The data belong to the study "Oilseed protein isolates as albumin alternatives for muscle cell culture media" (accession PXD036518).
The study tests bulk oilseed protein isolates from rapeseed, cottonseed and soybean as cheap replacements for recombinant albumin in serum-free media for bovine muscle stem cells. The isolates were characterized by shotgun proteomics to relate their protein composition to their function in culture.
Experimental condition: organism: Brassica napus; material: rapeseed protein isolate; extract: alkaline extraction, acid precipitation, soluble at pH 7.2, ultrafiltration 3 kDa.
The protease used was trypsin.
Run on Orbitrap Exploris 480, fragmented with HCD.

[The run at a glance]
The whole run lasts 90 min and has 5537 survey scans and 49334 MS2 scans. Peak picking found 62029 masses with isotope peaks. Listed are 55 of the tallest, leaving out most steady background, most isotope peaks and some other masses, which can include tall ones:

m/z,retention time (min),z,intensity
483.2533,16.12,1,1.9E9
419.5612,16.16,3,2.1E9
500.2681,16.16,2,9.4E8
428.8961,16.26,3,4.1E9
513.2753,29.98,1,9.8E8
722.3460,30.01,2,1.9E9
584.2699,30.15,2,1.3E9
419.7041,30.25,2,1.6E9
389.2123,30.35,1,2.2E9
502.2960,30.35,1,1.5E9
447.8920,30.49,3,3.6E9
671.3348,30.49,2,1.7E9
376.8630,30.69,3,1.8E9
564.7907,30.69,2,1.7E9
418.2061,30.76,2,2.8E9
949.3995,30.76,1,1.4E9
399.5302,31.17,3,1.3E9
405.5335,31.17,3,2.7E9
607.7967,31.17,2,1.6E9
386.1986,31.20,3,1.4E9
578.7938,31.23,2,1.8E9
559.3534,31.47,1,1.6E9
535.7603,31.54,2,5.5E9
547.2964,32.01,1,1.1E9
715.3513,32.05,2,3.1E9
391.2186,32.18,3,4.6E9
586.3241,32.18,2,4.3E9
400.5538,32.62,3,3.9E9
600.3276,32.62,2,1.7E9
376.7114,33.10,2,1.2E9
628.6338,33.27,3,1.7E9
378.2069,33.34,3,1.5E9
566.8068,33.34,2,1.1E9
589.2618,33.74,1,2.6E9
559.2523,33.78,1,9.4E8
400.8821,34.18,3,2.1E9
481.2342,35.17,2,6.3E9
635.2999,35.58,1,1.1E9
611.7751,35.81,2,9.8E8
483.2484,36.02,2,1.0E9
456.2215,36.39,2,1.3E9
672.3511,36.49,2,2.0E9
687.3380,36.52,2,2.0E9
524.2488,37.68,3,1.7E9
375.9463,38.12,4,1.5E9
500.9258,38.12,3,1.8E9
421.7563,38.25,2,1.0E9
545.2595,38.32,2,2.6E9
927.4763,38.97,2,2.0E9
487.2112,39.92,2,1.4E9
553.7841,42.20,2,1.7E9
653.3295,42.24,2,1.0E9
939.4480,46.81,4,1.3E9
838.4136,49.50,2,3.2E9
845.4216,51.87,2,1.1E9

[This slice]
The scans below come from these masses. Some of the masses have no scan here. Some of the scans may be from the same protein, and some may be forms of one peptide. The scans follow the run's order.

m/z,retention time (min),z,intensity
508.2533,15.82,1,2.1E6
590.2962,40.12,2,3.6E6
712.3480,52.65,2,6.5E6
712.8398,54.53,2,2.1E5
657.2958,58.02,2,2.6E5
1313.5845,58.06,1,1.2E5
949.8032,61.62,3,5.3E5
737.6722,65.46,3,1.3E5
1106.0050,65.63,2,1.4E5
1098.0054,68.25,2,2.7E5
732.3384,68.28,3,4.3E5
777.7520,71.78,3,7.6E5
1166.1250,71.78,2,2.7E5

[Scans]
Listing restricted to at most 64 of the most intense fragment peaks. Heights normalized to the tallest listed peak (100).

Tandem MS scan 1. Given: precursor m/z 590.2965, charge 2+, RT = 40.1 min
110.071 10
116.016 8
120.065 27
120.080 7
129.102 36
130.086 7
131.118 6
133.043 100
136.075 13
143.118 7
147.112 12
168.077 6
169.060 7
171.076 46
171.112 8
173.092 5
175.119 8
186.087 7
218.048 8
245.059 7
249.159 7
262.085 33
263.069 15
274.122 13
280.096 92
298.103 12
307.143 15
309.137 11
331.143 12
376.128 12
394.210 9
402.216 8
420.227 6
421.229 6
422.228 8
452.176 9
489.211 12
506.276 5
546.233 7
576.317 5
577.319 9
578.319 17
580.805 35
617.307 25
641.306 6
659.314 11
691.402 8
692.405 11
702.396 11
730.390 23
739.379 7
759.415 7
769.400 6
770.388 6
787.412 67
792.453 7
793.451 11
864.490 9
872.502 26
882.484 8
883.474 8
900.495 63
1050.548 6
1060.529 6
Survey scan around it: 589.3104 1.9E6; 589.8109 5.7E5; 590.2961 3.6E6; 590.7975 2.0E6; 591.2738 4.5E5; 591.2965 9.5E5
Suggested sequence: KIC[Carbamidomethyl]SQIGLC[Carbamidomethyl]T (99%)
From: hypothetical protein (BnaA09g47450D, A0A078HBF3)
Peak identities: 120.065 is y1 | 280.096 is y2 | 402.216 is b3 | 617.307 is b5 | 730.390 is b6 | 787.412 is b7 | 394.210 is b7(2+) | 900.495 is b8 | 1060.529 is b9 | 262.085 is y2-H2O | 769.400 is b7-H2O | 770.388 is b7-NH3 | 882.484 is b8-H2O | 883.474 is b8-NH3 | 702.396 is a6 | 759.415 is a7 | 872.502 is a8 | 331.143 is int. GLC[Carbamidomethyl] | 376.128 is int. C[Carbamidomethyl]SQ | 489.211 is int. IC[Carbamidomethyl]SQ | 133.043 is immonium C(cam)

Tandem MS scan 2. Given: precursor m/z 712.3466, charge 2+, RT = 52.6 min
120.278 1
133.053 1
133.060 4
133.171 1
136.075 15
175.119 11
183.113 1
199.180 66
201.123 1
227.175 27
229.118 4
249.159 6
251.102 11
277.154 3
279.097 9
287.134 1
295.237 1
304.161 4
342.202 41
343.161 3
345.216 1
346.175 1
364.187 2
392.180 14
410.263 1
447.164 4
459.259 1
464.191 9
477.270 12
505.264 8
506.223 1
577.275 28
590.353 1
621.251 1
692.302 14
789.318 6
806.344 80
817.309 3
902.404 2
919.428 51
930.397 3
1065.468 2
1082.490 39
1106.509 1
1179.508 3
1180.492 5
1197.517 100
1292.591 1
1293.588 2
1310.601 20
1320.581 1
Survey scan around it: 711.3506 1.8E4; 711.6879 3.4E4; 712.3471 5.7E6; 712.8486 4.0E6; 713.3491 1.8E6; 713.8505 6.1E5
Suggested sequence: ILDYINDLC[Carbamidomethyl]ER (99%)
From: hypothetical protein (BnaA09g47450D, A0A078HBF3)
Peak identities: 175.119 is y1 | 304.161 is y2 | 464.191 is y3 | 577.275 is y4 | 692.302 is y5 | 806.344 is y6 | 919.428 is y7 | 1082.490 is y8 | 1197.517 is y9 | 1310.601 is y10 | 227.175 is b2 | 342.202 is b3 | 505.264 is b4 | 287.134 is y2-NH3 | 447.164 is y3-NH3 | 789.318 is y6-NH3 | 902.404 is y7-NH3 | 1065.468 is y8-NH3 | 1179.508 is y9-H2O | 1180.492 is y9-NH3 | 1292.591 is y10-H2O | 199.180 is a2 | 477.270 is a4 | 201.123 is int. LD-CO | 229.118 is int. LD | 249.159 is int. YI-CO | 251.102 is int. DY-CO | 277.154 is int. YI | 279.097 is int. DY | 343.161 is int. IND | 392.180 is int. LDY | 506.223 is int. DYIN | 136.075 is immonium Y

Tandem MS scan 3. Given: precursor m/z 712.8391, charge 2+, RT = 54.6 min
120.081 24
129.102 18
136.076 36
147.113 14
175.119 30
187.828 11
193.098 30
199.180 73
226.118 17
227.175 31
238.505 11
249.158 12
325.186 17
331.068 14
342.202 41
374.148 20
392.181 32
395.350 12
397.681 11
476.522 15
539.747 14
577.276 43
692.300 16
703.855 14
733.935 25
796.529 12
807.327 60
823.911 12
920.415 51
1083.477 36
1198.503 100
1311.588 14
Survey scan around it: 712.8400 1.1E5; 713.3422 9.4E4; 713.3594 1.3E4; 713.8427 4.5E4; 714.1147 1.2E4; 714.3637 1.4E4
Against scan 2, the neutral mass is about 0.99 Da heavier. Shared peaks include scan 2's b2, b3, y1, y4 and y5. Moved by the same mass: that scan's y6 to 807.327, y7 to 920.415, y8 to 1083.477, y9 to 1198.503, y10 to 1311.588.
Suggested sequence: ILDYIN[Deamidated]DLC[Carbamidomethyl]ER (99%)
From: hypothetical protein (BnaA09g47450D, A0A078HBF3)
Peak identities: 175.119 is y1 | 577.276 is y4 | 692.300 is y5 | 807.327 is y6 | 920.415 is y7 | 1083.477 is y8 | 1198.503 is y9 | 1311.588 is y10 | 227.175 is b2 | 342.202 is b3 | 199.180 is a2 | 392.181 is int. LDY | 136.076 is immonium Y

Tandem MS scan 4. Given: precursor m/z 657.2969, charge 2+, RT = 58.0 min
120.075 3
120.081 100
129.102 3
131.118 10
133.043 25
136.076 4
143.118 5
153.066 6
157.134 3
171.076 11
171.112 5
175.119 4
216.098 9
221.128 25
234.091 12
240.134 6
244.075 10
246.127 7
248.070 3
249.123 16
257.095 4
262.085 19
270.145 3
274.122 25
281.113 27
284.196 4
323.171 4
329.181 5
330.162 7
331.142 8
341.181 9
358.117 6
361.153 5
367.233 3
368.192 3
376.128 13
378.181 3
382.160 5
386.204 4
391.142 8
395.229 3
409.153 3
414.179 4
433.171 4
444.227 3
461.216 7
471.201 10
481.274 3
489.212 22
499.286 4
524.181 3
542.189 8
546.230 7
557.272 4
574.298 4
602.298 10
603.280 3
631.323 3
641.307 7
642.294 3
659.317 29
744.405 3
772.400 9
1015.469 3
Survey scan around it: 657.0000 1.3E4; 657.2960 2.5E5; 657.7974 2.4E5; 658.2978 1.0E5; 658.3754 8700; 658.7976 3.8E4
Suggested sequence: IC[Carbamidomethyl]SQIGLC[Carbamidomethyl]TFD (99%)
From: hypothetical protein (BnaA09g47450D, A0A078HBF3)
Peak identities: 281.113 is y2 | 382.160 is y3 | 542.189 is y4 | 274.122 is b2 | 361.153 is b3 | 489.212 is b4 | 602.298 is b5 | 659.317 is b6 | 772.400 is b7 | 524.181 is y4-H2O | 471.201 is b4-H2O | 641.307 is b6-H2O | 642.294 is b6-NH3 | 1015.469 is b9-H2O | 246.127 is a2 | 461.216 is a4 | 574.298 is a5 | 631.323 is a6 | 744.405 is a7 | 143.118 is int. IG-CO | 171.112 is int. IG | 216.098 is int. SQ | 221.128 is int. TF-CO | 234.091 is int. C[Carbamidomethyl]T-CO | 244.075 is int. C[Carbamidomethyl]T-H2O | 248.070 is int. C[Carbamidomethyl]S | 249.123 is int. TF | 262.085 is int. C[Carbamidomethyl]T | 284.196 is int. IGL | 329.181 is int. SQI | 331.142 is int. GLC[Carbamidomethyl] | 358.117 is int. C[Carbamidomethyl]SQ-H2O | 376.128 is int. C[Carbamidomethyl]SQ | 386.204 is int. SQIG | 391.142 is int. C[Carbamidomethyl]TF-H2O | 409.153 is int. C[Carbamidomethyl]TF | 444.227 is int. IGLC[Carbamidomethyl] | 120.081 is immonium F | 133.043 is immonium C(cam)

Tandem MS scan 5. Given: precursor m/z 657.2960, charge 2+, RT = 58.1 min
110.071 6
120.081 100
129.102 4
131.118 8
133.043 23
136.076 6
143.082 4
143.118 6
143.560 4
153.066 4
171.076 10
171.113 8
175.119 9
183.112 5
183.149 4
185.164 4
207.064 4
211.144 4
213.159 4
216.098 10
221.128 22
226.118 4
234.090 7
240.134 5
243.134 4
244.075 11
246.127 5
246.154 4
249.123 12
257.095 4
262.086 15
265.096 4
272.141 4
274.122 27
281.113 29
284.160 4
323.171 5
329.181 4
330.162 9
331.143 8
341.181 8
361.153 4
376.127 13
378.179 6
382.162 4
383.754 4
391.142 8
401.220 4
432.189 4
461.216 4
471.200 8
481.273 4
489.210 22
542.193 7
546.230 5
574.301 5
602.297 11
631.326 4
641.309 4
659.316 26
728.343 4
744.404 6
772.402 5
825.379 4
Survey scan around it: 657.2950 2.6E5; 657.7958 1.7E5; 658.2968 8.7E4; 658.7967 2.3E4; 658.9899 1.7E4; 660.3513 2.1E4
The same precursor as scan 4 and at about the same time. Shared peaks include scan 4's b3, b4, b5, b6, b7, y2, y3 and y4.
Suggested sequence: IC[Carbamidomethyl]SQIGLC[Carbamidomethyl]TFD (99%)
From: hypothetical protein (BnaA09g47450D, A0A078HBF3)
Peak identities: 281.113 is y2 | 382.162 is y3 | 542.193 is y4 | 825.379 is y7 | 274.122 is b2 | 361.153 is b3 | 489.210 is b4 | 602.297 is b5 | 659.316 is b6 | 772.402 is b7 | 471.200 is b4-H2O | 641.309 is b6-H2O | 246.127 is a2 | 461.216 is a4 | 574.301 is a5 | 631.326 is a6 | 744.404 is a7 | 143.118 is int. IG-CO | 171.113 is int. IG | 216.098 is int. SQ | 221.128 is int. TF-CO | 234.090 is int. C[Carbamidomethyl]T-CO | 244.075 is int. C[Carbamidomethyl]T-H2O | 249.123 is int. TF | 262.086 is int. C[Carbamidomethyl]T | 329.181 is int. SQI | 331.143 is int. GLC[Carbamidomethyl] | 376.127 is int. C[Carbamidomethyl]SQ | 432.189 is int. GLC[Carbamidomethyl]T | 120.081 is immonium F | 133.043 is immonium C(cam)

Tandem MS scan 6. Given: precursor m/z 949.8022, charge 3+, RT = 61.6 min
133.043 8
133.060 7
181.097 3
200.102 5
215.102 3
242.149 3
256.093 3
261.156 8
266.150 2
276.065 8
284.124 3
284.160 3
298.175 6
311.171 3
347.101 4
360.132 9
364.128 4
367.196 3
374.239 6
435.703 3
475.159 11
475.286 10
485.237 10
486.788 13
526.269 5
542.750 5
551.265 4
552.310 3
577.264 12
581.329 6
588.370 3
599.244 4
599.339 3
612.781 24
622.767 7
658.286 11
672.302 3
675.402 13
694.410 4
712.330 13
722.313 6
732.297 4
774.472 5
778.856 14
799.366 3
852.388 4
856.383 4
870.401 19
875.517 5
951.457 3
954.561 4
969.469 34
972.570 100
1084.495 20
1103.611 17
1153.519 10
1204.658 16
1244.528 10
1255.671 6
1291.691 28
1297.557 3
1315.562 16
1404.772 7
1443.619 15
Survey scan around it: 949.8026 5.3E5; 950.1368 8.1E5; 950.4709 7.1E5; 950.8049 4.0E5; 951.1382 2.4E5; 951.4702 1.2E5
Suggested sequence: LPSPMGESAVDC[Carbamidomethyl]AQLSTMPTVSLTIGGK (40%); else IPSPMGESAVDC[Carbamidomethyl]AQLSTMPTVSLTIGGK (40%); else PLSPMGESAVDC[Carbamidomethyl]AQLSTMPTVSLTIGGK (15%)
From: hypothetical protein (BnaA09g47450D, A0A078HBF3), if the peptide is right
Peak identities, taking the likeliest candidate: 261.156 is y3 | 374.239 is y4 | 475.286 is y5 | 588.370 is y6 | 675.402 is y7 | 774.472 is y8 | 875.517 is y9 | 972.570 is y10 | 486.788 is y10(2+) | 1103.611 is y11 | 552.310 is y11(2+) | 1204.658 is y12 | 1291.691 is y13 | 1404.772 is y14 | 298.175 is b3 | 526.269 is b5 | 712.330 is b7 | 799.366 is b8 | 870.401 is b9 | 969.469 is b10 | 1084.495 is b11 | 1244.528 is b12 | 1315.562 is b13 | 1443.619 is b14 | 954.561 is y10-H2O | 852.388 is b9-H2O | 951.457 is b10-H2O | 1297.557 is b13-H2O | 200.102 is int. AQ | 215.102 is int. VD | 242.149 is int. QL | 276.065 is int. DC[Carbamidomethyl] | 347.101 is int. DC[Carbamidomethyl]A | 360.132 is int. C[Carbamidomethyl]AQ | 475.159 is int. DC[Carbamidomethyl]AQ | 599.244 is int. PSPMGE | 599.339 is int. PTVSLT | 133.043 is immonium C(cam)

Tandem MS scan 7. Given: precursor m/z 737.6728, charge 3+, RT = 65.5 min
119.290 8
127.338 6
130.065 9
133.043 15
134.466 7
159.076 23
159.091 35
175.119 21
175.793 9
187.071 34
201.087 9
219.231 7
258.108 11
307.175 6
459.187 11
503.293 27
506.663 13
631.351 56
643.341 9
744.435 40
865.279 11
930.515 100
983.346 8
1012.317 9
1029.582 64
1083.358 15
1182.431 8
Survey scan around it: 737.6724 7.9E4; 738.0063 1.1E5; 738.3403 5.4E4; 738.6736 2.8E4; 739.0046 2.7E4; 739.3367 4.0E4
Suggested sequence: DAAC[Carbamidomethyl]SAC[Carbamidomethyl]EM[Oxidation]AVVWIQSQLR (99%)
From: hypothetical protein (BnaA09g47450D, A0A078HBF3)
Peak identities: 175.119 is y1 | 503.293 is y4 | 631.351 is y5 | 744.435 is y6 | 930.515 is y7 | 1029.582 is y8 | 187.071 is b2 | 258.108 is b3 | 865.279 is b8 | 1012.317 is b9 | 1083.358 is b10 | 1182.431 is b11 | 307.175 is y5-H2O(2+) | 159.076 is a2 | 133.043 is immonium C(cam) | 159.091 is immonium W

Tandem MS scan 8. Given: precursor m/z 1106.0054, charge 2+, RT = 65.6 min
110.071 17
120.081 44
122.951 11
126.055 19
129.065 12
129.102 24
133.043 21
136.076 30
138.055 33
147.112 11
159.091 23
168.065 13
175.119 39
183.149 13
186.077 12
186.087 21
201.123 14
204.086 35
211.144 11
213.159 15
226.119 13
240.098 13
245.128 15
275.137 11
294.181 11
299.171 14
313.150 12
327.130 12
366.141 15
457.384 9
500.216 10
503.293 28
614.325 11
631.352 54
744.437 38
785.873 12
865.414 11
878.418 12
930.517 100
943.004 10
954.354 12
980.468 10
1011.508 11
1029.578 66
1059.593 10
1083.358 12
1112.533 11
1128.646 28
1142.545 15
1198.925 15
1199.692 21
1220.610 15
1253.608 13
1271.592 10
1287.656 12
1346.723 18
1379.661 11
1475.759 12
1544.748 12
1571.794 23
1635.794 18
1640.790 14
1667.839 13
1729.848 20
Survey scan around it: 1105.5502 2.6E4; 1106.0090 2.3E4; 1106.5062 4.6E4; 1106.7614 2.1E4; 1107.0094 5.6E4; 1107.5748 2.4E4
Same neutral mass as scan 7, at another charge and at about the same time. Recurring here: that scan's b10, y1, y4, y5, y6, y7 and y8.
Suggested sequence: DAAC[Carbamidomethyl]SAC[Carbamidomethyl]EM[Oxidation]AVVWIQSQLR (99%)
From: hypothetical protein (BnaA09g47450D, A0A078HBF3)
Peak identities: 175.119 is y1 | 503.293 is y4 | 631.352 is y5 | 744.437 is y6 | 930.517 is y7 | 1029.578 is y8 | 1128.646 is y9 | 1199.692 is y10 | 1346.723 is y11 | 1475.759 is y12 | 1635.794 is y13 | 1083.358 is b10 | 614.325 is y5-NH3 | 1571.794 is y13-CH4SO | 240.098 is b3-H2O | 133.043 is immonium C(cam) | 159.091 is immonium W

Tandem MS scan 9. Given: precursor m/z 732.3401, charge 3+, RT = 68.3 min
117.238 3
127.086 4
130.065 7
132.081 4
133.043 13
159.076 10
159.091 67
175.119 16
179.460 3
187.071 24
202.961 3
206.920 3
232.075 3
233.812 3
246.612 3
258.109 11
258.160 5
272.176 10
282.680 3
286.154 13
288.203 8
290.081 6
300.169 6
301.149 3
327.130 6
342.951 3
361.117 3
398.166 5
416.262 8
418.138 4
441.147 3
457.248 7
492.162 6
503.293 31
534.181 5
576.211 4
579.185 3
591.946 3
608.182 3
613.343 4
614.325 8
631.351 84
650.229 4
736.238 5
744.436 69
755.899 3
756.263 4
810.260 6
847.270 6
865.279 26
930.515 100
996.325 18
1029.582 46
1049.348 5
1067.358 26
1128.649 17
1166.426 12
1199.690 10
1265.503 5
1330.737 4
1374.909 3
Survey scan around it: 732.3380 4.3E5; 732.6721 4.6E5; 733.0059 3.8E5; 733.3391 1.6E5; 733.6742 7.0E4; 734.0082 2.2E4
Against scan 8, this peptide measures about 16.00 Da lighter. The peaks in common include scan 8's y1, y4, y5, y6, y7, y8, y9 and y10. Shifted by that mass: scan 8's b10 to 1067.358, y11 to 1330.737.
Suggested sequence: DAAC[Carbamidomethyl]SAC[Carbamidomethyl]EMAVVWIQSQLR (99%)
From: hypothetical protein (BnaA09g47450D, A0A078HBF3)
Peak identities: 175.119 is y1 | 288.203 is y2 | 416.262 is y3 | 503.293 is y4 | 631.351 is y5 | 744.436 is y6 | 930.515 is y7 | 1029.582 is y8 | 1128.649 is y9 | 1199.690 is y10 | 1330.737 is y11 | 187.071 is b2 | 258.109 is b3 | 418.138 is b4 | 576.211 is b6 | 736.238 is b7 | 865.279 is b8 | 996.325 is b9 | 1067.358 is b10 | 1166.426 is b11 | 1265.503 is b12 | 613.343 is y5-H2O | 614.325 is y5-NH3 | 457.248 is y7-NH3(2+) | 847.270 is b8-H2O | 1049.348 is b10-H2O | 159.076 is a2 | 232.075 is int. AC[Carbamidomethyl] | 258.160 is int. VW-CO | 272.176 is int. WI-CO | 286.154 is int. VW | 290.081 is int. C[Carbamidomethyl]E | 300.169 is int. WI | 361.117 is int. AC[Carbamidomethyl]E | 133.043 is immonium C(cam) | 159.091 is immonium W

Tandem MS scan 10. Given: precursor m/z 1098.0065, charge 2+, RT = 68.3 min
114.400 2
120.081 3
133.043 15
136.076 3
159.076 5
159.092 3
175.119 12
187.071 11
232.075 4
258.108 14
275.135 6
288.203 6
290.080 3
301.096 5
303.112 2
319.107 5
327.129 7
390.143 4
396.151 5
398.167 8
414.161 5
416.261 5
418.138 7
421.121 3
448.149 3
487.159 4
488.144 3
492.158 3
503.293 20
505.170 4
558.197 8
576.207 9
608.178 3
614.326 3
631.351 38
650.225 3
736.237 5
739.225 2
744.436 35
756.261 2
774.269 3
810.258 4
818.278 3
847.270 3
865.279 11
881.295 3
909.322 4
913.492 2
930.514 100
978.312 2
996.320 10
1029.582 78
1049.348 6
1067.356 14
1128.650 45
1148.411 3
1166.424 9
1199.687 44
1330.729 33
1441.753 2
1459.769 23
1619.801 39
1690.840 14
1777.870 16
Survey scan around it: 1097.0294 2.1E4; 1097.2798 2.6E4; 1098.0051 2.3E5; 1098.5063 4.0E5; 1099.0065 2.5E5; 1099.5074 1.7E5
Same neutral mass as scan 9, at another charge and at about the same time. Shared peaks include scan 9's y4, y5, y6, y7, y8, y9, y10 and y11.
Suggested sequence: DAAC[Carbamidomethyl]SAC[Carbamidomethyl]EMAVVWIQSQLR (99%)
From: hypothetical protein (BnaA09g47450D, A0A078HBF3)
Peak identities: 175.119 is y1 | 288.203 is y2 | 416.261 is y3 | 503.293 is y4 | 631.351 is y5 | 744.436 is y6 | 930.514 is y7 | 1029.582 is y8 | 1128.650 is y9 | 1199.687 is y10 | 1330.729 is y11 | 1459.769 is y12 | 1619.801 is y13 | 1690.840 is y14 | 1777.870 is y15 | 187.071 is b2 | 258.108 is b3 | 418.138 is b4 | 505.170 is b5 | 576.207 is b6 | 736.237 is b7 | 865.279 is b8 | 996.320 is b9 | 1067.356 is b10 | 1166.424 is b11 | 614.326 is y5-NH3 | 913.492 is y7-NH3 | 1441.753 is y12-H2O | 487.159 is b5-H2O | 558.197 is b6-H2O | 847.270 is b8-H2O | 978.312 is b9-H2O | 1049.348 is b10-H2O | 1148.411 is b11-H2O | 159.076 is a2 | 390.143 is a4 | 232.075 is int. AC[Carbamidomethyl] | 290.080 is int. C[Carbamidomethyl]E | 301.096 is int. AC[Carbamidomethyl]S-H2O | 303.112 is int. AAC[Carbamidomethyl] | 319.107 is int. AC[Carbamidomethyl]S | 421.121 is int. C[Carbamidomethyl]EM | 448.149 is int. SAC[Carbamidomethyl]E | 492.158 is int. AC[Carbamidomethyl]EM | 133.043 is immonium C(cam) | 159.092 is immonium W

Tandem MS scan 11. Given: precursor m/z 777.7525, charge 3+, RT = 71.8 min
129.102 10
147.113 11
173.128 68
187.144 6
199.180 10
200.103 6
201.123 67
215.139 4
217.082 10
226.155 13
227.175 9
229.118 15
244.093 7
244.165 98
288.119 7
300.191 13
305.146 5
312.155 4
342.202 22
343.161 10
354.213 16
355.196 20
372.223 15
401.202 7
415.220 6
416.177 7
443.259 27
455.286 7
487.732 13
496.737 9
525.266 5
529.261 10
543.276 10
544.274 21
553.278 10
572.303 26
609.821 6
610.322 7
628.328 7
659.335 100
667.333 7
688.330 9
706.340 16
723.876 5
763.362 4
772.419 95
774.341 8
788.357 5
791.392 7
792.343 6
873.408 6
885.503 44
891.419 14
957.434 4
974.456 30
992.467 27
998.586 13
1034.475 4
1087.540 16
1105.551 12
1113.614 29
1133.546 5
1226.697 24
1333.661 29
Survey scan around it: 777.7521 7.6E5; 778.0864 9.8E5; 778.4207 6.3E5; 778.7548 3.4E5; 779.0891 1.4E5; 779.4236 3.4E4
Suggested sequence: TVVDQYGQTILDLLLSEAQPK (99%)
From: hypothetical protein (BnaA09g47450D, A0A078HBF3)
Peak identities: 147.113 is y1 | 244.165 is y2 | 372.223 is y3 | 443.259 is y4 | 572.303 is y5 | 659.335 is y6 | 772.419 is y7 | 885.503 is y8 | 998.586 is y9 | 1113.614 is y10 | 1226.697 is y11 | 201.123 is b2 | 300.191 is b3 | 415.220 is b4 | 543.276 is b5 | 706.340 is b6 | 763.362 is b7 | 891.419 is b8 | 992.467 is b9 | 1105.551 is b10 | 1333.661 is b12 | 129.102 is y1-H2O | 226.155 is y2-H2O | 354.213 is y3-H2O | 355.196 is y3-NH3 | 525.266 is b5-H2O | 688.330 is b6-H2O | 873.408 is b8-H2O | 974.456 is b9-H2O | 1087.540 is b10-H2O | 173.128 is a2 | 187.144 is int. TI-CO | 199.180 is int. IL-CO | 200.103 is int. AQ | 215.139 is int. TI | 217.082 is int. SE | 227.175 is int. IL | 229.118 is int. LD | 244.093 is int. DQ | 288.119 is int. SEA | 342.202 is int. ILD | 343.161 is int. VDQ | 401.202 is int. LSEA | 416.177 is int. SEAQ | 455.286 is int. ILDL

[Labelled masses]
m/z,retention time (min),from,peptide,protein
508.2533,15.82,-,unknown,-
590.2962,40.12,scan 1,KIC[Carbamidomethyl]SQIGLC[Carbamidomethyl]T,hypothetical protein (A0A078HBF3)
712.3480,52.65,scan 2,ILDYINDLC[Carbamidomethyl]ER,hypothetical protein (A0A078HBF3)
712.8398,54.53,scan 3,ILDYIN[Deamidated]DLC[Carbamidomethyl]ER,hypothetical protein (A0A078HBF3)
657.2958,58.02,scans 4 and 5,IC[Carbamidomethyl]SQIGLC[Carbamidomethyl]TFD,hypothetical protein (A0A078HBF3)
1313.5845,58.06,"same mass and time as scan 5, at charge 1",IC[Carbamidomethyl]SQIGLC[Carbamidomethyl]TFD,hypothetical protein (A0A078HBF3)
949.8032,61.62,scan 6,LPSPMGESAVDC[Carbamidomethyl]AQLSTMPTVSLTIGGK (only a guess),"hypothetical protein (A0A078HBF3), if the peptide is right"
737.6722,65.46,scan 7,DAAC[Carbamidomethyl]SAC[Carbamidomethyl]EM[Oxidation]AVVWIQSQLR,hypothetical protein (A0A078HBF3)
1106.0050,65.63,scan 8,DAAC[Carbamidomethyl]SAC[Carbamidomethyl]EM[Oxidation]AVVWIQSQLR,hypothetical protein (A0A078HBF3)
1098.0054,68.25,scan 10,DAAC[Carbamidomethyl]SAC[Carbamidomethyl]EMAVVWIQSQLR,hypothetical protein (A0A078HBF3)
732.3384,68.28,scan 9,DAAC[Carbamidomethyl]SAC[Carbamidomethyl]EMAVVWIQSQLR,hypothetical protein (A0A078HBF3)
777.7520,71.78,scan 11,TVVDQYGQTILDLLLSEAQPK,hypothetical protein (A0A078HBF3)
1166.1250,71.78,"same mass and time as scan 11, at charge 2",TVVDQYGQTILDLLLSEAQPK,hypothetical protein (A0A078HBF3)

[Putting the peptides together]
- Scans 1, 2, 3, 4, 5, 7, 8, 9, 10 and 11: 5 peptides of hypothetical protein (BnaA09g47450D, A0A078HBF3). These scans cover residues 428-460, 486-504 and 512-522 of its 615 residues. Scan 6 may belong here too.